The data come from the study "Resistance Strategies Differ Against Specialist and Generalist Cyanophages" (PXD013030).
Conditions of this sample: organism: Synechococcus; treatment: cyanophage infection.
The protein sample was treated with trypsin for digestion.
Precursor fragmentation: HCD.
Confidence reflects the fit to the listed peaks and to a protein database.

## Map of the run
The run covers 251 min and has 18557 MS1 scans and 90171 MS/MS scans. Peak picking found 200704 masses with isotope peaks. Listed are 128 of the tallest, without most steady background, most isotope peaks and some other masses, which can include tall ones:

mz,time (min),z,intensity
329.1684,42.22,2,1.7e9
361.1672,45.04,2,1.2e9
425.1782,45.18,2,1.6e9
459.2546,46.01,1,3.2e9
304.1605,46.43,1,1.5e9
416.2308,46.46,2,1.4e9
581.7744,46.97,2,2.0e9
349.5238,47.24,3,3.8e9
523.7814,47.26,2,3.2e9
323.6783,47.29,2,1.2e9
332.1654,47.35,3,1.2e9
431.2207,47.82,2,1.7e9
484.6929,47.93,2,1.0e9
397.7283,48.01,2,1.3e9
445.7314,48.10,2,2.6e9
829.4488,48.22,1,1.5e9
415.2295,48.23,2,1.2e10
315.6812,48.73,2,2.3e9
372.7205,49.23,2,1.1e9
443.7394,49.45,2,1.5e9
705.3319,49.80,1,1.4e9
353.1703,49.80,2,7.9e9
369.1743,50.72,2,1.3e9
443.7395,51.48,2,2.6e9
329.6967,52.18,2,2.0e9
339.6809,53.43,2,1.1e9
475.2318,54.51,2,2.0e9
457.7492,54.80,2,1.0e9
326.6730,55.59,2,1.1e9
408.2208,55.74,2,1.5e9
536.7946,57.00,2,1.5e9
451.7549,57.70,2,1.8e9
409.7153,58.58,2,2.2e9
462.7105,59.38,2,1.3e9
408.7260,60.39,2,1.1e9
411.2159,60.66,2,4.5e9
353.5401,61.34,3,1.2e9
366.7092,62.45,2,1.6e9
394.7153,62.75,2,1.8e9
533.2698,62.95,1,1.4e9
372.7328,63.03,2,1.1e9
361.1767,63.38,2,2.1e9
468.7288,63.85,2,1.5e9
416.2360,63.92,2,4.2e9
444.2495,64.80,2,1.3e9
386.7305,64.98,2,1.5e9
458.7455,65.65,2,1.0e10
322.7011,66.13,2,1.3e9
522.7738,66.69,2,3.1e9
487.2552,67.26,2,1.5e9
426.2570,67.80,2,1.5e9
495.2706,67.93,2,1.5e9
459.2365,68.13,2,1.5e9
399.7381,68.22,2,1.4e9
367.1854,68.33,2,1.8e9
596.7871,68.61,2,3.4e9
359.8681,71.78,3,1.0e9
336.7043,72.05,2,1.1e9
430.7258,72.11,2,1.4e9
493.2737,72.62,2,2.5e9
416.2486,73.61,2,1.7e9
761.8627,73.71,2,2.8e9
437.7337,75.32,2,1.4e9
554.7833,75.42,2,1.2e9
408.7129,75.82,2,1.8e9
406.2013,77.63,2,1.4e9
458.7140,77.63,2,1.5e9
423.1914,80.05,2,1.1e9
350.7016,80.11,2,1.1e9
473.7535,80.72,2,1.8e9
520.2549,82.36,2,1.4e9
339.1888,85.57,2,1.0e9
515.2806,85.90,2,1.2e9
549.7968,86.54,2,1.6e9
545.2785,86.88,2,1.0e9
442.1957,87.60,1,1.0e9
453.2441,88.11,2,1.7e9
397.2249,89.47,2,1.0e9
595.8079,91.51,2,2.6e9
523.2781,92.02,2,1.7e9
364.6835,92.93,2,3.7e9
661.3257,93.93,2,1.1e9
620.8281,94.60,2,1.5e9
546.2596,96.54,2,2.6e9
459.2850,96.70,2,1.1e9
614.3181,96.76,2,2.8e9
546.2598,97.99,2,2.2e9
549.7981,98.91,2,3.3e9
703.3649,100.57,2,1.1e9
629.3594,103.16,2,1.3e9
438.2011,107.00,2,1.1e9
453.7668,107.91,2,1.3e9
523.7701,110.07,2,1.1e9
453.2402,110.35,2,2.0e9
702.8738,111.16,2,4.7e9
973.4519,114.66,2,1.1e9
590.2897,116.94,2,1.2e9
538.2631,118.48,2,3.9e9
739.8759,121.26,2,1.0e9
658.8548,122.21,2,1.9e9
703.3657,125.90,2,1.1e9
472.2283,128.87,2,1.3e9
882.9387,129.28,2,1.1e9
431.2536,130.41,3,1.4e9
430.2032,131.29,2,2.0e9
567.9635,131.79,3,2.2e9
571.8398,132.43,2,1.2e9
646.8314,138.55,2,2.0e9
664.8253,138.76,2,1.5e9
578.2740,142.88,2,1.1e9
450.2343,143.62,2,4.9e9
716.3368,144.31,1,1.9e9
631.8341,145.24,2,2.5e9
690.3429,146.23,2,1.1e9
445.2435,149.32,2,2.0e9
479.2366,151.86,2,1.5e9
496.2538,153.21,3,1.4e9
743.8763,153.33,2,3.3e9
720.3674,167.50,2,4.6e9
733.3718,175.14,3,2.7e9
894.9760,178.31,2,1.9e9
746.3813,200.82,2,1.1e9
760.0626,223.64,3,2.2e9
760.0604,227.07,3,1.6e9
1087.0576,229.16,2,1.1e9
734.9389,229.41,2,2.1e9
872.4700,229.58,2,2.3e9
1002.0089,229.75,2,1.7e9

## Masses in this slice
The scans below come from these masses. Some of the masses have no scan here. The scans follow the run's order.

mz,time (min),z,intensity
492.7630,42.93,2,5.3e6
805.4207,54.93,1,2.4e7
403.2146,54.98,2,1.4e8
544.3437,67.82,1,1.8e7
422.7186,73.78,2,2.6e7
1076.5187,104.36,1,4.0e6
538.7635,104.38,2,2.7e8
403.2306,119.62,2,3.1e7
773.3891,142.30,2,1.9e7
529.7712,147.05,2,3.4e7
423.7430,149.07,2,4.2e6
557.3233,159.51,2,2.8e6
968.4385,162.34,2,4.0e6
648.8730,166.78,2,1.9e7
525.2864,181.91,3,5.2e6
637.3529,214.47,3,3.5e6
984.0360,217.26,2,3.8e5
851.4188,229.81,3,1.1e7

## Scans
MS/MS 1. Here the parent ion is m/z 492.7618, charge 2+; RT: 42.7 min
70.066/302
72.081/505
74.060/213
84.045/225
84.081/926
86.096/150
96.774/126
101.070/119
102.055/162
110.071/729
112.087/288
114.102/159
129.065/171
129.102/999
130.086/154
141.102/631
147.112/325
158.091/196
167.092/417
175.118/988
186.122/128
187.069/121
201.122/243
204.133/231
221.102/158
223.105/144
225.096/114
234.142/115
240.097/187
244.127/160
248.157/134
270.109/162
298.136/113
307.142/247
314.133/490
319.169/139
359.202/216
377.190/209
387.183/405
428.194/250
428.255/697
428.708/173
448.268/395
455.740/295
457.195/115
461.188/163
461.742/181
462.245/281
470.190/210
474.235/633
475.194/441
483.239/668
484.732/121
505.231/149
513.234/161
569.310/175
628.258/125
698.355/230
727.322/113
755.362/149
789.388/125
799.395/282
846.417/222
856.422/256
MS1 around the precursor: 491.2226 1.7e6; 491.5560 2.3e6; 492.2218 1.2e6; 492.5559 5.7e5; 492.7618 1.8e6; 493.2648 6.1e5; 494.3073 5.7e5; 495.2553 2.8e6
Call: unidentified

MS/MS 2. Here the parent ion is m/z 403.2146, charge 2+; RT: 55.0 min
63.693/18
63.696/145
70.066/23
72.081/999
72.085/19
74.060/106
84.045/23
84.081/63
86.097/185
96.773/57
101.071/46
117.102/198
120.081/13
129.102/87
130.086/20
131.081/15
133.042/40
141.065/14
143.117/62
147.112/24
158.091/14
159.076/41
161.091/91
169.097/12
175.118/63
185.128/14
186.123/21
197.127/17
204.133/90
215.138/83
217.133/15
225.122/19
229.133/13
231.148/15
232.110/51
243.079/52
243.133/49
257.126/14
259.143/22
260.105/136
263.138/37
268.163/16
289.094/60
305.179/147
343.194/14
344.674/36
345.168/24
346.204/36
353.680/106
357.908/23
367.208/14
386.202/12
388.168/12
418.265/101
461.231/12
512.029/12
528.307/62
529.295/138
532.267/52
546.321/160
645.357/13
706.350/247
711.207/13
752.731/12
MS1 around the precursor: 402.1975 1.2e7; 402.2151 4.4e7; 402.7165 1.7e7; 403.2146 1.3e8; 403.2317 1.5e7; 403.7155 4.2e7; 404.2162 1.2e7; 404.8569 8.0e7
Call: VC[Carbamidomethyl]QLTGK
How sure: secure
Fragment matches:
63.693/18 "none"
63.696/145 "none"
70.066/23 "none"
72.081/999 "Imm-V"
72.085/19 "none"
74.060/106 "Imm-T"
84.045/23 "Imm-Q-NH3"
84.081/63 "Imm-K-NH3"
86.097/185 "Imm-L/I"
96.773/57 "none"
101.071/46 "Imm-Q"
117.102/198 "none"
120.081/13 "none"
129.102/87 "y1-H2O"
130.086/20 "y1-NH3"
131.081/15 "int(TG-CO)"
133.042/40 "Imm-C(cam)"
141.065/14 "int(TG-H2O)"
143.117/62 "none"
147.112/24 "y1"
158.091/14 "none"
159.076/41 "int(TG)"
161.091/91 "none"
169.097/12 "none"
175.118/63 "none"
185.128/14 "none"
186.123/21 "y2-H2O"
197.127/17 "int(LT-H2O)"
204.133/90 "y2"
215.138/83 "int(LT)"
217.133/15 "none"
225.122/19 "none"
229.133/13 "none"
231.148/15 "none"
232.110/51 "a2"
243.079/52 "none"
243.133/49 "none"
257.126/14 "none"
259.143/22 "none"
260.105/136 "b2"
263.138/37 "none"
268.163/16 "none"
289.094/60 "int(C[Carbamidomethyl]Q)"
305.179/147 "y3"
343.194/14 "int(QLT)"
344.674/36 "y6-H2O++"
345.168/24 "y6-NH3++"
346.204/36 "none"
353.680/106 "y6++"
357.908/23 "none"
367.208/14 "none"
386.202/12 "none"
388.168/12 "none"
418.265/101 "y4"
461.231/12 "none"
512.029/12 "none"
528.307/62 "y5-H2O"
529.295/138 "y5-NH3"
532.267/52 "none"
546.321/160 "y5"
645.357/13 "none"
706.350/247 "y6"
711.207/13 "none"
752.731/12 "none"

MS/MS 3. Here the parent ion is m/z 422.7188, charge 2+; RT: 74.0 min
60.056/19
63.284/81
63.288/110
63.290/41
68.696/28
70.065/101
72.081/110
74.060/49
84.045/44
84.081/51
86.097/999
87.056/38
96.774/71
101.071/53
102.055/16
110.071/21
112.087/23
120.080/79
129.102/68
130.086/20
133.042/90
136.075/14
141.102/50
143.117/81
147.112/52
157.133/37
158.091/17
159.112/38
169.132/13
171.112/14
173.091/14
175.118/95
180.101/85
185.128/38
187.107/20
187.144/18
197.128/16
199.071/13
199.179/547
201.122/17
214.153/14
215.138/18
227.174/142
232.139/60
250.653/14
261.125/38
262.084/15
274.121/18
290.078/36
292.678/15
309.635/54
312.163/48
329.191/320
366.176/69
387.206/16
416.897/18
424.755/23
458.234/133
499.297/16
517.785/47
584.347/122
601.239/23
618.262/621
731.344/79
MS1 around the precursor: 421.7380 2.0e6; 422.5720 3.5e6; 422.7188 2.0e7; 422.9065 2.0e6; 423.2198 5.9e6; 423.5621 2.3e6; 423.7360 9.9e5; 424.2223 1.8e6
Call: LIC[Carbamidomethyl]EPGR
How sure: favoured
Other possibilities: LLC[Carbamidomethyl]EPGR (outside chance)
Mass alone cannot separate the I and L versions.
Fragment matches (first sequence):
60.056/19 "none"
63.284/81 "none"
63.288/110 "none"
63.290/41 "none"
68.696/28 "none"
70.065/101 "Imm-P"
72.081/110 "none"
74.060/49 "none"
84.045/44 "Imm-E-H2O"
84.081/51 "none"
86.097/999 "Imm-L/I"
87.056/38 "none"
96.774/71 "none"
101.071/53 "none"
102.055/16 "Imm-E"
110.071/21 "none"
112.087/23 "Imm-R-NH3"
120.080/79 "none"
129.102/68 "none"
130.086/20 "none"
133.042/90 "Imm-C(cam)"
136.075/14 "none"
141.102/50 "none"
143.117/81 "none"
147.112/52 "none"
157.133/37 "none"
158.091/17 "y1-NH3"
159.112/38 "none"
169.132/13 "none"
171.112/14 "none"
173.091/14 "none"
175.118/95 "y1"
180.101/85 "none"
185.128/38 "none"
187.107/20 "none"
187.144/18 "none"
197.128/16 "none"
199.071/13 "none"
199.179/547 "a2"
201.122/17 "none"
214.153/14 "none"
215.138/18 "none"
227.174/142 "b2"
232.139/60 "y2"
250.653/14 "none"
261.125/38 "none"
262.084/15 "int(C[Carbamidomethyl]E-CO)"
274.121/18 "int(IC[Carbamidomethyl])"
290.078/36 "int(C[Carbamidomethyl]E)"
292.678/15 "none"
309.635/54 "y5++"
312.163/48 "y3-NH3"
329.191/320 "y3"
366.176/69 "y6++"
387.206/16 "b3"
416.897/18 "none"
424.755/23 "none"
458.234/133 "y4"
499.297/16 "none"
517.785/47 "none"
584.347/122 "none"
601.239/23 "y5-NH3"
618.262/621 "y5"
731.344/79 "y6"

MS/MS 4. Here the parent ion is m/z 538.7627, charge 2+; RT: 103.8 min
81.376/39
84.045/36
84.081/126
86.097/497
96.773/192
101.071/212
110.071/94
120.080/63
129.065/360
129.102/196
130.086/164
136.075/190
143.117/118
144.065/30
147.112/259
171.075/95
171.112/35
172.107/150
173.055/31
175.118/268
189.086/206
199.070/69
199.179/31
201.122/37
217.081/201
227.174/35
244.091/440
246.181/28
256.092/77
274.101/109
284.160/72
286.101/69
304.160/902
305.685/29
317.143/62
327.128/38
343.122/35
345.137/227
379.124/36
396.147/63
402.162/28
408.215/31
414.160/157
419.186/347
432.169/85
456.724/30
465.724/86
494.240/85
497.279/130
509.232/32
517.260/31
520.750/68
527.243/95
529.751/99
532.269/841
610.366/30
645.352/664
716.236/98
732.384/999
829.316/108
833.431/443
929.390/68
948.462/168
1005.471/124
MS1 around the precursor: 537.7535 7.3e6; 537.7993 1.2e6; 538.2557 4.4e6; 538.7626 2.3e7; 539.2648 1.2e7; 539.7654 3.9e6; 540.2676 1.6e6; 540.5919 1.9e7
Call: AGDTSILDER
How sure: secure
Fragment matches:
81.376/39 "none"
84.045/36 "Imm-E-H2O"
84.081/126 "none"
86.097/497 "Imm-L/I"
96.773/192 "none"
101.071/212 "a2"
110.071/94 "none"
120.080/63 "none"
129.065/360 "b2"
129.102/196 "none"
130.086/164 "none"
136.075/190 "none"
143.117/118 "none"
144.065/30 "none"
147.112/259 "none"
171.075/95 "int(TS-H2O)"
171.112/35 "none"
172.107/150 "none"
173.055/31 "int(GD)"
175.118/268 "y1"
189.086/206 "int(TS)"
199.070/69 "int(DT-H2O)"
199.179/31 "int(IL-CO)"
201.122/37 "int(SI)"
217.081/201 "int(DT)"
227.174/35 "int(IL)"
244.091/440 "b3"
246.181/28 "none"
256.092/77 "int(GDT-H2O)"
274.101/109 "int(GDT)"
284.160/72 "none"
286.101/69 "none"
304.160/902 "y2"
305.685/29 "none"
317.143/62 "a4"
327.128/38 "b4-H2O"
343.122/35 "none"
345.137/227 "b4"
379.124/36 "none"
396.147/63 "none"
402.162/28 "y3-NH3"
408.215/31 "y7-H2O++"
414.160/157 "b5-H2O"
419.186/347 "y3"
432.169/85 "b5"
456.724/30 "none"
465.724/86 "y8-H2O++"
494.240/85 "y9-H2O++"
497.279/130 "none"
509.232/32 "none"
517.260/31 "none"
520.750/68 "none"
527.243/95 "b6-H2O"
529.751/99 "prec-H2O++"
532.269/841 "y4"
610.366/30 "none"
645.352/664 "y5"
716.236/98 "none"
732.384/999 "y6"
829.316/108 "none"
833.431/443 "y7"
929.390/68 "none"
948.462/168 "y8"
1005.471/124 "y9"

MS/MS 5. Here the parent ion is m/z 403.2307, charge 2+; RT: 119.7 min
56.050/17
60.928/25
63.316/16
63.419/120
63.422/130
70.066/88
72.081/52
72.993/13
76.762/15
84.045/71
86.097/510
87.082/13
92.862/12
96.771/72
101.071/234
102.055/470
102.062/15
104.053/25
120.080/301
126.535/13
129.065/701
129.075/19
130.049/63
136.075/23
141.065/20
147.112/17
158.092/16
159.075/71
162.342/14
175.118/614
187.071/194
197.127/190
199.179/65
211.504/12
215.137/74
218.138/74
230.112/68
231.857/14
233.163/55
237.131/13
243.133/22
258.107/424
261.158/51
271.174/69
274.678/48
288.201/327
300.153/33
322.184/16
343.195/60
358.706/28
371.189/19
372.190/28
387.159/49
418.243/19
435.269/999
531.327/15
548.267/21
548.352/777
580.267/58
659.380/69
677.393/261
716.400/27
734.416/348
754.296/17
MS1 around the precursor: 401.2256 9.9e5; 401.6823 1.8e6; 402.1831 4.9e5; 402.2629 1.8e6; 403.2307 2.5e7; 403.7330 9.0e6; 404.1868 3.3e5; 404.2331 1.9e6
Call: AGEIFLR
How sure: secure
Fragment matches:
56.050/17 "none"
60.928/25 "none"
63.316/16 "none"
63.419/120 "none"
63.422/130 "none"
70.066/88 "none"
72.081/52 "none"
72.993/13 "none"
76.762/15 "none"
84.045/71 "Imm-E-H2O"
86.097/510 "Imm-L/I"
87.082/13 "none"
92.862/12 "none"
96.771/72 "none"
101.071/234 "a2"
102.055/470 "Imm-E"
102.062/15 "none"
104.053/25 "none"
120.080/301 "Imm-F"
126.535/13 "none"
129.065/701 "b2"
129.075/19 "none"
130.049/63 "none"
136.075/23 "none"
141.065/20 "none"
147.112/17 "none"
158.092/16 "y1-NH3"
159.075/71 "int(GE-CO)"
162.342/14 "none"
175.118/614 "y1"
187.071/194 "int(GE)"
197.127/190 "none"
199.179/65 "none"
211.504/12 "none"
215.137/74 "int(EI-CO)"
218.138/74 "none"
230.112/68 "a3"
231.857/14 "none"
233.163/55 "int(IF-CO)"
237.131/13 "none"
243.133/22 "int(EI)"
258.107/424 "b3"
261.158/51 "int(IF)"
271.174/69 "y2-NH3"
274.678/48 "y4++"
288.201/327 "y2"
300.153/33 "int(GEI)"
322.184/16 "none"
343.195/60 "a4"
358.706/28 "y6-H2O++"
371.189/19 "b4"
372.190/28 "none"
387.159/49 "none"
418.243/19 "y3-NH3"
435.269/999 "y3"
531.327/15 "y4-NH3"
548.267/21 "none"
548.352/777 "y4"
580.267/58 "none"
659.380/69 "y5-H2O"
677.393/261 "y5"
716.400/27 "y6-H2O"
734.416/348 "y6"
754.296/17 "none"

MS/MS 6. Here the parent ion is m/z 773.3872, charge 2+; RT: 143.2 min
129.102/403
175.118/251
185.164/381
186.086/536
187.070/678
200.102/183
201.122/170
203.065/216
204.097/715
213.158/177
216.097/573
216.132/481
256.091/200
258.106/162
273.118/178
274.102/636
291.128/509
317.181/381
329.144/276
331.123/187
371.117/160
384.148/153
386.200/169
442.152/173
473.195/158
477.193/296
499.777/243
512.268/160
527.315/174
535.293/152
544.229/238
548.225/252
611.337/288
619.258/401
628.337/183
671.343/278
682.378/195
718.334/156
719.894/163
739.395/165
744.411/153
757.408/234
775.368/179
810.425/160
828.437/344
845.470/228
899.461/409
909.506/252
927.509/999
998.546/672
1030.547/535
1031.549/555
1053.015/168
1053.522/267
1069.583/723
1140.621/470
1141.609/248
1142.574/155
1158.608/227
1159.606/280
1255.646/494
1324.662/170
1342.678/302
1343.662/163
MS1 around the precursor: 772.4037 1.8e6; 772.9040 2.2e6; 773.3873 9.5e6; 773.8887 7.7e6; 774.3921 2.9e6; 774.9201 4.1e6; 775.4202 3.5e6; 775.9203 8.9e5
Call: SKTPLTEAVAAADSQG
How sure: secure
Fragment matches:
129.102/403 "none"
175.118/251 "none"
185.164/381 "none"
186.086/536 "y2-H2O"
187.070/678 "y2-NH3"
200.102/183 "none"
201.122/170 "none"
203.065/216 "int(DS)"
204.097/715 "y2"
213.158/177 "none"
216.097/573 "int(SQ)"
216.132/481 "b2"
256.091/200 "none"
258.106/162 "int(AAD)"
273.118/178 "y3-H2O"
274.102/636 "y3-NH3"
291.128/509 "y3"
317.181/381 "b3"
329.144/276 "int(AAAD)"
331.123/187 "int(DSQ)"
371.117/160 "none"
384.148/153 "none"
386.200/169 "none"
442.152/173 "none"
473.195/158 "none"
477.193/296 "y5"
499.777/243 "b10++"
512.268/160 "int(PLTEA)"
527.315/174 "b5"
535.293/152 "b11++"
544.229/238 "none"
548.225/252 "y6"
611.337/288 "b6-NH3"
619.258/401 "none"
628.337/183 "none"
671.343/278 "none"
682.378/195 "none"
718.334/156 "y8"
719.894/163 "none"
739.395/165 "b7-H2O"
744.411/153 "none"
757.408/234 "b7"
775.368/179 "none"
810.425/160 "b8-H2O"
828.437/344 "b8"
845.470/228 "none"
899.461/409 "none"
909.506/252 "b9-H2O"
927.509/999 "b9"
998.546/672 "b10"
1030.547/535 "none"
1031.549/555 "none"
1053.015/168 "none"
1053.522/267 "none"
1069.583/723 "b11"
1140.621/470 "b12"
1141.609/248 "none"
1142.574/155 "none"
1158.608/227 "none"
1159.606/280 "none"
1255.646/494 "b13"
1324.662/170 "b14-H2O"
1342.678/302 "b14"
1343.662/163 "none"

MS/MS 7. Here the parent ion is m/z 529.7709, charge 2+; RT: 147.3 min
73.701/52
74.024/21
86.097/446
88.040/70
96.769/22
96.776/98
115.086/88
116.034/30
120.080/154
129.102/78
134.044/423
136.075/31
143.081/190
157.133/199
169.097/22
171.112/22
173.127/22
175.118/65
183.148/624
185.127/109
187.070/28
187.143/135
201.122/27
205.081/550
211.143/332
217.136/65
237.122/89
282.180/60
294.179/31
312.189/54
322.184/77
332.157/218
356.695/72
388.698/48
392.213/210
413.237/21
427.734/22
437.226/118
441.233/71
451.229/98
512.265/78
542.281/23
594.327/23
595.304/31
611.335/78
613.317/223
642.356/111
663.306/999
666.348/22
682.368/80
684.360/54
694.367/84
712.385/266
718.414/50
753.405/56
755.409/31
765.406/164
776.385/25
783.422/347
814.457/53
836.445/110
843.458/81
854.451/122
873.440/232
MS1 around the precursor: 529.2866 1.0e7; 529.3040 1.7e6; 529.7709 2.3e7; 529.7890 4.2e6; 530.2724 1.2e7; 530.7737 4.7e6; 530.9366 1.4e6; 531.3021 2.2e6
Call: TPLTEAVAAAD
How sure: secure
Fragment matches:
73.701/52 "none"
74.024/21 "none"
86.097/446 "Imm-L/I"
88.040/70 "Imm-D"
96.769/22 "none"
96.776/98 "none"
115.086/88 "none"
116.034/30 "y1-H2O"
120.080/154 "none"
129.102/78 "none"
134.044/423 "y1"
136.075/31 "none"
143.081/190 "none"
157.133/199 "none"
169.097/22 "none"
171.112/22 "a2"
173.127/22 "none"
175.118/65 "none"
183.148/624 "none"
185.127/109 "none"
187.070/28 "y2-H2O"
187.143/135 "none"
201.122/27 "none"
205.081/550 "y2"
211.143/332 "none"
217.136/65 "none"
237.122/89 "none"
282.180/60 "none"
294.179/31 "b3-H2O"
312.189/54 "b3"
322.184/77 "none"
332.157/218 "none"
356.695/72 "none"
388.698/48 "none"
392.213/210 "none"
413.237/21 "b4"
427.734/22 "none"
437.226/118 "none"
441.233/71 "int(PLTE)"
451.229/98 "none"
512.265/78 "none"
542.281/23 "b5"
594.327/23 "none"
595.304/31 "b6-H2O"
611.335/78 "int(PLTEAV)"
613.317/223 "b6"
642.356/111 "none"
663.306/999 "none"
666.348/22 "none"
682.368/80 "none"
684.360/54 "none"
694.367/84 "b7-H2O"
712.385/266 "b7"
718.414/50 "none"
753.405/56 "none"
755.409/31 "none"
765.406/164 "b8-H2O"
776.385/25 "none"
783.422/347 "b8"
814.457/53 "none"
836.445/110 "b9-H2O"
843.458/81 "none"
854.451/122 "b9"
873.440/232 "none"

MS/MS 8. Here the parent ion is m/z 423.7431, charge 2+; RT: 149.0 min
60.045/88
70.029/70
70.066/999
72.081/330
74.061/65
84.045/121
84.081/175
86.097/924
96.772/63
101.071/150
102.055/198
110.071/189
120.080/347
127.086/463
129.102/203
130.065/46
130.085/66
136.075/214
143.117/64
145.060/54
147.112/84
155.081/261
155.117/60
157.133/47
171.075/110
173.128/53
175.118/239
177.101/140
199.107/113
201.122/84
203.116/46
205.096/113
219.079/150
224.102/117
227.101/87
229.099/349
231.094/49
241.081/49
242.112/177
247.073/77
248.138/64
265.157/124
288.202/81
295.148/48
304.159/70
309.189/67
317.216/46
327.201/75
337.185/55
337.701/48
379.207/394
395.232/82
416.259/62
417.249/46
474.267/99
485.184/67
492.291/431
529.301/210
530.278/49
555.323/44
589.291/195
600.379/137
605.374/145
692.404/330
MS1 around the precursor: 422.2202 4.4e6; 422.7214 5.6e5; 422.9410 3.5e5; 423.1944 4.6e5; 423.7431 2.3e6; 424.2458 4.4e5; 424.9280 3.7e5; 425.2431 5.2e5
Call: GPSLLGFR
How sure: secure
Fragment matches:
60.045/88 "Imm-S"
70.029/70 "none"
70.066/999 "Imm-P"
72.081/330 "none"
74.061/65 "none"
84.045/121 "none"
84.081/175 "none"
86.097/924 "Imm-L/I"
96.772/63 "none"
101.071/150 "none"
102.055/198 "none"
110.071/189 "none"
120.080/347 "Imm-F"
127.086/463 "a2"
129.102/203 "none"
130.065/46 "none"
130.085/66 "none"
136.075/214 "none"
143.117/64 "none"
145.060/54 "none"
147.112/84 "none"
155.081/261 "b2"
155.117/60 "none"
157.133/47 "none"
171.075/110 "none"
173.128/53 "int(SL-CO)"
175.118/239 "y1"
177.101/140 "int(GF-CO)"
199.107/113 "none"
201.122/84 "int(SL)"
203.116/46 "none"
205.096/113 "int(GF)"
219.079/150 "none"
224.102/117 "b3-H2O"
227.101/87 "none"
229.099/349 "none"
231.094/49 "none"
241.081/49 "none"
242.112/177 "b3"
247.073/77 "none"
248.138/64 "none"
265.157/124 "none"
288.202/81 "none"
295.148/48 "none"
304.159/70 "none"
309.189/67 "none"
317.216/46 "none"
327.201/75 "none"
337.185/55 "b4-H2O"
337.701/48 "y6-H2O++"
379.207/394 "y3"
395.232/82 "y7++"
416.259/62 "none"
417.249/46 "none"
474.267/99 "none"
485.184/67 "none"
492.291/431 "y4"
529.301/210 "none"
530.278/49 "none"
555.323/44 "none"
589.291/195 "none"
600.379/137 "none"
605.374/145 "y5"
692.404/330 "y6"

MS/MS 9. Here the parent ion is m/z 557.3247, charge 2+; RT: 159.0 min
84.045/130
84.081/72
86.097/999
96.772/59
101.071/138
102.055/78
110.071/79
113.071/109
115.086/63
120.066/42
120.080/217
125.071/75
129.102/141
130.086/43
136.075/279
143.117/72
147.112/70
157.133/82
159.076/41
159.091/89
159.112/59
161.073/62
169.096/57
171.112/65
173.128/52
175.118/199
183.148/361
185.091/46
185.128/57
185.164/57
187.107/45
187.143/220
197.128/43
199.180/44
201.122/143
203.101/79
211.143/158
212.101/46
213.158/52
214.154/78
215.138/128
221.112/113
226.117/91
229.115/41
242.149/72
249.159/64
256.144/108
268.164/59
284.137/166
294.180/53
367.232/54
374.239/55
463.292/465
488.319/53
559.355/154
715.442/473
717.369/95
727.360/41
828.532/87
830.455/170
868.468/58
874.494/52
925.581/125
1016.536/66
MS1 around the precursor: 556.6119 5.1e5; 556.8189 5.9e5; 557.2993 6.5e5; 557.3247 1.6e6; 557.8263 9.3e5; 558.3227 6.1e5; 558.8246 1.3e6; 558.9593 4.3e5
Call: GMPIGVAVTLR
How sure: secure
Fragment matches:
84.045/130 "none"
84.081/72 "none"
86.097/999 "Imm-L/I"
96.772/59 "none"
101.071/138 "none"
102.055/78 "none"
110.071/79 "none"
113.071/109 "none"
115.086/63 "none"
120.066/42 "none"
120.080/217 "none"
125.071/75 "none"
129.102/141 "none"
130.086/43 "none"
136.075/279 "none"
143.117/72 "none"
147.112/70 "none"
157.133/82 "none"
159.076/41 "none"
159.091/89 "none"
159.112/59 "none"
161.073/62 "a2"
169.096/57 "none"
171.112/65 "none"
173.128/52 "none"
175.118/199 "y1"
183.148/361 "none"
185.091/46 "none"
185.128/57 "none"
185.164/57 "none"
187.107/45 "none"
187.143/220 "none"
197.128/43 "none"
199.180/44 "none"
201.122/143 "none"
203.101/79 "none"
211.143/158 "none"
212.101/46 "none"
213.158/52 "none"
214.154/78 "none"
215.138/128 "none"
221.112/113 "none"
226.117/91 "none"
229.115/41 "none"
242.149/72 "none"
249.159/64 "none"
256.144/108 "none"
268.164/59 "int(PIG)"
284.137/166 "none"
294.180/53 "none"
367.232/54 "int(PIGV)"
374.239/55 "none"
463.292/465 "y9++"
488.319/53 "y4"
559.355/154 "y5"
715.442/473 "y7"
717.369/95 "none"
727.360/41 "none"
828.532/87 "y8"
830.455/170 "none"
868.468/58 "none"
874.494/52 "none"
925.581/125 "y9"
1016.536/66 "none"

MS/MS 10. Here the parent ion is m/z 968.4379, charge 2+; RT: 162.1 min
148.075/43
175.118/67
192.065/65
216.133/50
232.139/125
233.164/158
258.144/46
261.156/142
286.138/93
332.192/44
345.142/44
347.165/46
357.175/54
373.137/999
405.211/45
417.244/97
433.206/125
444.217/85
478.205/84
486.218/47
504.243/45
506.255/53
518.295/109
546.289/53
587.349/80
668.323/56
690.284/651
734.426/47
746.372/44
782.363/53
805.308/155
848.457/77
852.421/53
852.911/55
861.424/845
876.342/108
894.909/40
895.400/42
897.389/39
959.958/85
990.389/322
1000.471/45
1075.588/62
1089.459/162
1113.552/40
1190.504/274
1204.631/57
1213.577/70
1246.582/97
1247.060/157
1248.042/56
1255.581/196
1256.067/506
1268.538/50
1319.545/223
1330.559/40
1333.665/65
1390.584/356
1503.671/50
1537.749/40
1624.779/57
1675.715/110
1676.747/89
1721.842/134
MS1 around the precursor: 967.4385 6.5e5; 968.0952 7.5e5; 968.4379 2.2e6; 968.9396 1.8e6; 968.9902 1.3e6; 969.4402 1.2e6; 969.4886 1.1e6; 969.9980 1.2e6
Call: FIN[Deamidated]GIADVVNADPDM[Oxidation]DGR
How sure: favoured
Other possibilities: FIN[Deamidated]GIADVVNADP[Oxidation]DMDGR (outside chance)
The doubt is over which residue is modified.
Fragment matches (first sequence):
148.075/43 "none"
175.118/67 "y1"
192.065/65 "none"
216.133/50 "none"
232.139/125 "y2"
233.164/158 "a2"
258.144/46 "none"
261.156/142 "b2"
286.138/93 "none"
332.192/44 "none"
345.142/44 "none"
347.165/46 "y3"
357.175/54 "none"
373.137/999 "none"
405.211/45 "a4"
417.244/97 "none"
433.206/125 "b4"
444.217/85 "none"
478.205/84 "none"
486.218/47 "none"
504.243/45 "none"
506.255/53 "none"
518.295/109 "a5"
546.289/53 "b5"
587.349/80 "none"
668.323/56 "none"
690.284/651 "none"
734.426/47 "none"
746.372/44 "none"
782.363/53 "none"
805.308/155 "none"
848.457/77 "none"
852.421/53 "none"
852.911/55 "none"
861.424/845 "none"
876.342/108 "none"
894.909/40 "y17++"
895.400/42 "none"
897.389/39 "none"
959.958/85 "none"
990.389/322 "none"
1000.471/45 "none"
1075.588/62 "none"
1089.459/162 "none"
1113.552/40 "none"
1190.504/274 "none"
1204.631/57 "none"
1213.577/70 "b12-NH3"
1246.582/97 "none"
1247.060/157 "none"
1248.042/56 "none"
1255.581/196 "none"
1256.067/506 "none"
1268.538/50 "none"
1319.545/223 "y12"
1330.559/40 "none"
1333.665/65 "none"
1390.584/356 "y13"
1503.671/50 "y14"
1537.749/40 "none"
1624.779/57 "none"
1675.715/110 "y16"
1676.747/89 "none"
1721.842/134 "none"

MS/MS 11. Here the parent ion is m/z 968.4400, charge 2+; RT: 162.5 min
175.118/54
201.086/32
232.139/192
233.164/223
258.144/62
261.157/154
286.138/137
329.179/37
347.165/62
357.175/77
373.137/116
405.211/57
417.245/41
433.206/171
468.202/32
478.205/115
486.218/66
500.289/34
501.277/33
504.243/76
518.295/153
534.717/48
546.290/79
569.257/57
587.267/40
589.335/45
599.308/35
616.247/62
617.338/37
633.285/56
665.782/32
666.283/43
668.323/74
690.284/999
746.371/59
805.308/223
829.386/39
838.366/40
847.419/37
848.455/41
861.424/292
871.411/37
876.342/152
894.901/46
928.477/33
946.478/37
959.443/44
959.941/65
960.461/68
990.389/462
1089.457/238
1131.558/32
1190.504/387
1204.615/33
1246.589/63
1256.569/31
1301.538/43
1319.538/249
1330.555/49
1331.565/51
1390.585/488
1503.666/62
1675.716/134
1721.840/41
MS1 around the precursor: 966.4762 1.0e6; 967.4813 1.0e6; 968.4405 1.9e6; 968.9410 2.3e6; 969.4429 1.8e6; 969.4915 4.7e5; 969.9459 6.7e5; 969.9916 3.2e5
Call: FIN[Deamidated]GIADVVNADPDM[Oxidation]DGR
How sure: uncertain
Other possibilities: FIN[Deamidated]GIADVVNADP[Oxidation]DMDGR (outside chance)
The doubt is over which residue is modified.
Fragment matches (first sequence):
175.118/54 "y1"
201.086/32 "none"
232.139/192 "y2"
233.164/223 "a2"
258.144/62 "none"
261.157/154 "b2"
286.138/137 "int(IN[Deamidated]G)"
329.179/37 "none"
347.165/62 "y3"
357.175/77 "int(N[Deamidated]GIA)"
373.137/116 "none"
405.211/57 "a4"
417.245/41 "none"
433.206/171 "b4"
468.202/32 "none"
478.205/115 "none"
486.218/66 "none"
500.289/34 "none"
501.277/33 "none"
504.243/76 "none"
518.295/153 "a5"
534.717/48 "none"
546.290/79 "b5"
569.257/57 "none"
587.267/40 "none"
589.335/45 "none"
599.308/35 "none"
616.247/62 "none"
617.338/37 "none"
633.285/56 "none"
665.782/32 "none"
666.283/43 "none"
668.323/74 "none"
690.284/999 "none"
746.371/59 "none"
805.308/223 "none"
829.386/39 "none"
838.366/40 "y16++"
847.419/37 "none"
848.455/41 "none"
861.424/292 "none"
871.411/37 "none"
876.342/152 "none"
894.901/46 "y17++"
928.477/33 "none"
946.478/37 "none"
959.443/44 "none"
959.941/65 "none"
960.461/68 "none"
990.389/462 "none"
1089.457/238 "none"
1131.558/32 "none"
1190.504/387 "none"
1204.615/33 "none"
1246.589/63 "none"
1256.569/31 "none"
1301.538/43 "y12-H2O"
1319.538/249 "y12"
1330.555/49 "none"
1331.565/51 "none"
1390.585/488 "y13"
1503.666/62 "y14"
1675.716/134 "y16"
1721.840/41 "none"

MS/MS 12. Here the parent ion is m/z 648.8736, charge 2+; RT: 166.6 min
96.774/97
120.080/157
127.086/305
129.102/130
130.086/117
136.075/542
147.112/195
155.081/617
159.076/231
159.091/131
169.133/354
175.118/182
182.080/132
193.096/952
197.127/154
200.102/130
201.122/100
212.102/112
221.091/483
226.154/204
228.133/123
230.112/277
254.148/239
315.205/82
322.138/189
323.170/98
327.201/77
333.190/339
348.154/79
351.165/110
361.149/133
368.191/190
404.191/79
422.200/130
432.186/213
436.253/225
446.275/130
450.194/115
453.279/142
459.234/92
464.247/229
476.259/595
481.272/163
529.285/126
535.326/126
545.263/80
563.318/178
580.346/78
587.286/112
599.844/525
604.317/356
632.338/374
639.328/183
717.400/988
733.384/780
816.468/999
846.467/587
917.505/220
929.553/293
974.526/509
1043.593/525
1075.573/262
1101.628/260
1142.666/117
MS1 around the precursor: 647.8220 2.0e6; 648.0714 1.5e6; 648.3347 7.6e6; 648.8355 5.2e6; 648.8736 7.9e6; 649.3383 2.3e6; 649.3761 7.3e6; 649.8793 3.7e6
Call: GPVNLVIQPGFR
How sure: secure
Fragment matches:
96.774/97 "none"
120.080/157 "Imm-F"
127.086/305 "a2"
129.102/130 "none"
130.086/117 "none"
136.075/542 "none"
147.112/195 "none"
155.081/617 "b2"
159.076/231 "none"
159.091/131 "none"
169.133/354 "none"
175.118/182 "y1"
182.080/132 "none"
193.096/952 "none"
197.127/154 "none"
200.102/130 "none"
201.122/100 "none"
212.102/112 "none"
221.091/483 "none"
226.154/204 "a3"
228.133/123 "none"
230.112/277 "none"
254.148/239 "b3"
315.205/82 "none"
322.138/189 "none"
323.170/98 "none"
327.201/77 "int(VNL)"
333.190/339 "none"
348.154/79 "none"
351.165/110 "b4-NH3"
361.149/133 "none"
368.191/190 "b4"
404.191/79 "none"
422.200/130 "none"
432.186/213 "none"
436.253/225 "none"
446.275/130 "none"
450.194/115 "none"
453.279/142 "a5"
459.234/92 "y4-NH3"
464.247/229 "b5-NH3"
476.259/595 "y4"
481.272/163 "b5"
529.285/126 "none"
535.326/126 "none"
545.263/80 "none"
563.318/178 "b6-NH3"
580.346/78 "b6"
587.286/112 "y5-NH3"
599.844/525 "none"
604.317/356 "y5"
632.338/374 "none"
639.328/183 "none"
717.400/988 "y6"
733.384/780 "none"
816.468/999 "y7"
846.467/587 "none"
917.505/220 "none"
929.553/293 "y8"
974.526/509 "none"
1043.593/525 "y9"
1075.573/262 "none"
1101.628/260 "none"
1142.666/117 "y10"

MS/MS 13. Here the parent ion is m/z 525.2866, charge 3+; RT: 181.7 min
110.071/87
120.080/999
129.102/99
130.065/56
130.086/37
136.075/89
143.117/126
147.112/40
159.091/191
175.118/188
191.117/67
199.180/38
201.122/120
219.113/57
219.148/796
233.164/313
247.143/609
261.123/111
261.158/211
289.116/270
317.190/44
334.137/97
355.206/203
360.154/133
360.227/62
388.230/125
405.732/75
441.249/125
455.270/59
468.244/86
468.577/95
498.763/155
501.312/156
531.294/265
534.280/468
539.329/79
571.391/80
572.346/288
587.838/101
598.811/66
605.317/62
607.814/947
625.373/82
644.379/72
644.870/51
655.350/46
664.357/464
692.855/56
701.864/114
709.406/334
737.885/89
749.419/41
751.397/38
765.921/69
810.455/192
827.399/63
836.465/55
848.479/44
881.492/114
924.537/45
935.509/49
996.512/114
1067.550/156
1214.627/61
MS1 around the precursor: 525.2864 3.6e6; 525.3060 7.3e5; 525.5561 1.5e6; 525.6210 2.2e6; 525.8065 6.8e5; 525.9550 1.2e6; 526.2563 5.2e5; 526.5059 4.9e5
Call: VFIFADATHAIAAAR
How sure: secure
Fragment matches:
110.071/87 "Imm-H"
120.080/999 "Imm-F"
129.102/99 "none"
130.065/56 "none"
130.086/37 "none"
136.075/89 "none"
143.117/126 "none"
147.112/40 "none"
159.091/191 "none"
175.118/188 "y1"
191.117/67 "int(FA-CO)"
199.180/38 "none"
201.122/120 "none"
219.113/57 "int(FA)"
219.148/796 "a2"
233.164/313 "int(FI-CO)"
247.143/609 "b2"
261.123/111 "none"
261.158/211 "int(FI)"
289.116/270 "none"
317.190/44 "y3"
334.137/97 "int(FAD)"
355.206/203 "y7++"
360.154/133 "none"
360.227/62 "b3"
388.230/125 "y4"
405.732/75 "y8++"
441.249/125 "y9++"
455.270/59 "none"
468.244/86 "none"
468.577/95 "none"
498.763/155 "y10++"
501.312/156 "y5"
531.294/265 "none"
534.280/468 "y11++"
539.329/79 "none"
571.391/80 "none"
572.346/288 "y6"
587.838/101 "none"
598.811/66 "y12-H2O++"
605.317/62 "none"
607.814/947 "y12++"
625.373/82 "none"
644.379/72 "none"
644.870/51 "none"
655.350/46 "y13-H2O++"
664.357/464 "y13++"
692.855/56 "none"
701.864/114 "none"
709.406/334 "y7"
737.885/89 "y14++"
749.419/41 "none"
751.397/38 "none"
765.921/69 "none"
810.455/192 "y8"
827.399/63 "none"
836.465/55 "none"
848.479/44 "none"
881.492/114 "y9"
924.537/45 "none"
935.509/49 "none"
996.512/114 "y10"
1067.550/156 "y11"
1214.627/61 "y12"

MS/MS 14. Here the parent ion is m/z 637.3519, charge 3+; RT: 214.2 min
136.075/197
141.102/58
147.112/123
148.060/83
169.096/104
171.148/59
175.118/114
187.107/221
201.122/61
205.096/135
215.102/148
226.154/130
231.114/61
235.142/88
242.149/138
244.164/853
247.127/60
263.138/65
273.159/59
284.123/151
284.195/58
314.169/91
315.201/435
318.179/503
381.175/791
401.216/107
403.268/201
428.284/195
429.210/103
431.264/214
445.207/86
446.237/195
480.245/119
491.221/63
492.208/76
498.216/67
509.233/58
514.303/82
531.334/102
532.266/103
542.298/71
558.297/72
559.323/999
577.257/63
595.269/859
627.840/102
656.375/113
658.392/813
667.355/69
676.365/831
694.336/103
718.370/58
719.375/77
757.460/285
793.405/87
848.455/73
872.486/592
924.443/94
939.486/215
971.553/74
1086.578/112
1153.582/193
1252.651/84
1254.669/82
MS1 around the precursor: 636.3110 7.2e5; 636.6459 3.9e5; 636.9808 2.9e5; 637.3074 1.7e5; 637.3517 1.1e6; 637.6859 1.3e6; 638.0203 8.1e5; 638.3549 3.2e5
Call: FGLIQPPADVDVVMIAPK
How sure: secure
Fragment matches:
136.075/197 "none"
141.102/58 "int(PA-CO)"
147.112/123 "y1"
148.060/83 "none"
169.096/104 "int(PA)"
171.148/59 "none"
175.118/114 "none"
187.107/221 "int(DV-CO)"
201.122/61 "none"
205.096/135 "b2"
215.102/148 "int(DV)"
226.154/130 "y2-H2O"
231.114/61 "int(VM)"
235.142/88 "none"
242.149/138 "int(IQ)"
244.164/853 "y2"
247.127/60 "none"
263.138/65 "none"
273.159/59 "none"
284.123/151 "int(PAD)"
284.195/58 "int(GLI)"
314.169/91 "int(VDV)"
315.201/435 "y3"
318.179/503 "b3"
381.175/791 "int(PPAD)"
401.216/107 "none"
403.268/201 "a4"
428.284/195 "y4"
429.210/103 "none"
431.264/214 "b4"
445.207/86 "int(DVVM)"
446.237/195 "none"
480.245/119 "int(PPADV)"
491.221/63 "none"
492.208/76 "none"
498.216/67 "int(PADVD)"
509.233/58 "none"
514.303/82 "none"
531.334/102 "none"
532.266/103 "none"
542.298/71 "b5-NH3"
558.297/72 "none"
559.323/999 "b5"
577.257/63 "none"
595.269/859 "int(PPADVD)"
627.840/102 "y12++"
656.375/113 "b6"
658.392/813 "y6"
667.355/69 "y13-H2O++"
676.365/831 "y13++"
694.336/103 "none"
718.370/58 "none"
719.375/77 "none"
757.460/285 "y7"
793.405/87 "none"
848.455/73 "none"
872.486/592 "y8"
924.443/94 "none"
939.486/215 "b9"
971.553/74 "y9"
1086.578/112 "y10"
1153.582/193 "b11"
1252.651/84 "b12"
1254.669/82 "y12"

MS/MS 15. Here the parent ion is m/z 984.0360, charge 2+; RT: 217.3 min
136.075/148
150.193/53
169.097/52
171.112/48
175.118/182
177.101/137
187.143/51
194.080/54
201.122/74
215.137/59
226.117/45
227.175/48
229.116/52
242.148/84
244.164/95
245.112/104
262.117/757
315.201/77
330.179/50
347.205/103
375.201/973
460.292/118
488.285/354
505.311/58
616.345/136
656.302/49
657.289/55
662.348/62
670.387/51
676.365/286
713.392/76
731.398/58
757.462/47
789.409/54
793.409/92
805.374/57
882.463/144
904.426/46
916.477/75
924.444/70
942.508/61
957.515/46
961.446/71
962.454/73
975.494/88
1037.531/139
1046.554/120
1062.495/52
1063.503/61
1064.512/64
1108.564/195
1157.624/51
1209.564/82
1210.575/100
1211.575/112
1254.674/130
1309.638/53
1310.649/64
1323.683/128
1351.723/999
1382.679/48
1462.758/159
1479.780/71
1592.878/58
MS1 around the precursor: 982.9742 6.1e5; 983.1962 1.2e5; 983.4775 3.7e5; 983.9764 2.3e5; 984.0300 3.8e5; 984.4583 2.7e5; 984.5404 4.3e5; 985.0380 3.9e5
Compared with scan 14, the neutral mass is about 57.02 Da heavier. Shared peaks include scan 14's y2, y3, y7, y12 and y13++. Shifted by that mass: scan 14's b2 to 262.12, b3 to 375.20, b4 to 488.29, b5 to 616.35, b6 to 713.39.
Call: [Carbamidomethyl]-FGLIQPPADVDVVMIAPK
How sure: favoured
Fragment matches:
136.075/148 "none"
150.193/53 "none"
169.097/52 "int(PA)"
171.112/48 "int(GL)"
175.118/182 "none"
177.101/137 "a1"
187.143/51 "none"
194.080/54 "none"
201.122/74 "none"
215.137/59 "none"
226.117/45 "int(QP)"
227.175/48 "int(LI)"
229.116/52 "none"
242.148/84 "int(IQ)"
244.164/95 "y2"
245.112/104 "none"
262.117/757 "b2"
315.201/77 "y3"
330.179/50 "none"
347.205/103 "a3"
375.201/973 "b3"
460.292/118 "a4"
488.285/354 "b4"
505.311/58 "none"
616.345/136 "b5"
656.302/49 "none"
657.289/55 "none"
662.348/62 "none"
670.387/51 "none"
676.365/286 "y13++"
713.392/76 "b6"
731.398/58 "none"
757.462/47 "y7"
789.409/54 "none"
793.409/92 "none"
805.374/57 "none"
882.463/144 "none"
904.426/46 "none"
916.477/75 "none"
924.444/70 "none"
942.508/61 "none"
957.515/46 "none"
961.446/71 "none"
962.454/73 "none"
975.494/88 "none"
1037.531/139 "none"
1046.554/120 "none"
1062.495/52 "none"
1063.503/61 "none"
1064.512/64 "none"
1108.564/195 "none"
1157.624/51 "y11"
1209.564/82 "none"
1210.575/100 "none"
1211.575/112 "none"
1254.674/130 "y12"
1309.638/53 "none"
1310.649/64 "none"
1323.683/128 "none"
1351.723/999 "y13"
1382.679/48 "none"
1462.758/159 "y14-NH3"
1479.780/71 "y14"
1592.878/58 "y15"

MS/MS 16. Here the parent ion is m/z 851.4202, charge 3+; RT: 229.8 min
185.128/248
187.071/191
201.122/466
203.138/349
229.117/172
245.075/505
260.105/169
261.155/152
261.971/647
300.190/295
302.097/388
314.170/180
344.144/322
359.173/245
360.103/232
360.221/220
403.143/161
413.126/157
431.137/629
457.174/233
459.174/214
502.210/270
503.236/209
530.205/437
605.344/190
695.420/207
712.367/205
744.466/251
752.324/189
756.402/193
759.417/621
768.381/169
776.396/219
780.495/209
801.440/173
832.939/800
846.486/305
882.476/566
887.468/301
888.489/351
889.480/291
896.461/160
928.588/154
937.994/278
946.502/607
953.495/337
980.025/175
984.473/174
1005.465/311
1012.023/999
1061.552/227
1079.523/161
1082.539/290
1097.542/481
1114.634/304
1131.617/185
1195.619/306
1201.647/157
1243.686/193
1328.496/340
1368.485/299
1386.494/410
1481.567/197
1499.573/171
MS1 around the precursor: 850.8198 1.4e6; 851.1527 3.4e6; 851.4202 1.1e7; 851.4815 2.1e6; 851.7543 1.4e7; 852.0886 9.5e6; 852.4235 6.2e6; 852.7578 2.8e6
Call: unassigned

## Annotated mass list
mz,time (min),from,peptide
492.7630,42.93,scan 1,unknown
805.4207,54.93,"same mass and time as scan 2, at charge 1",VC[Carbamidomethyl]QLTGK
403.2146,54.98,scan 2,VC[Carbamidomethyl]QLTGK
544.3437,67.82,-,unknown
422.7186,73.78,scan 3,LIC[Carbamidomethyl]EPGR (I or L uncertain)
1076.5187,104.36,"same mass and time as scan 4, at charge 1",AGDTSILDER
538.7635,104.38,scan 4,AGDTSILDER
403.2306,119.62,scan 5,AGEIFLR
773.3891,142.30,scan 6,SKTPLTEAVAAADSQG
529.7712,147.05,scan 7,TPLTEAVAAAD
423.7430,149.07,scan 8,GPSLLGFR
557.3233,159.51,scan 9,GMPIGVAVTLR
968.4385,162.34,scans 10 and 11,FIN[Deamidated]GIADVVNADPDM[Oxidation]DGR (site uncertain)
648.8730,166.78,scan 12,GPVNLVIQPGFR
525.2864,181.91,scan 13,VFIFADATHAIAAAR
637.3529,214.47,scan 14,FGLIQPPADVDVVMIAPK
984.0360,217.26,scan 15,[Carbamidomethyl]-FGLIQPPADVDVVMIAPK (uncertain)
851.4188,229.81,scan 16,unknown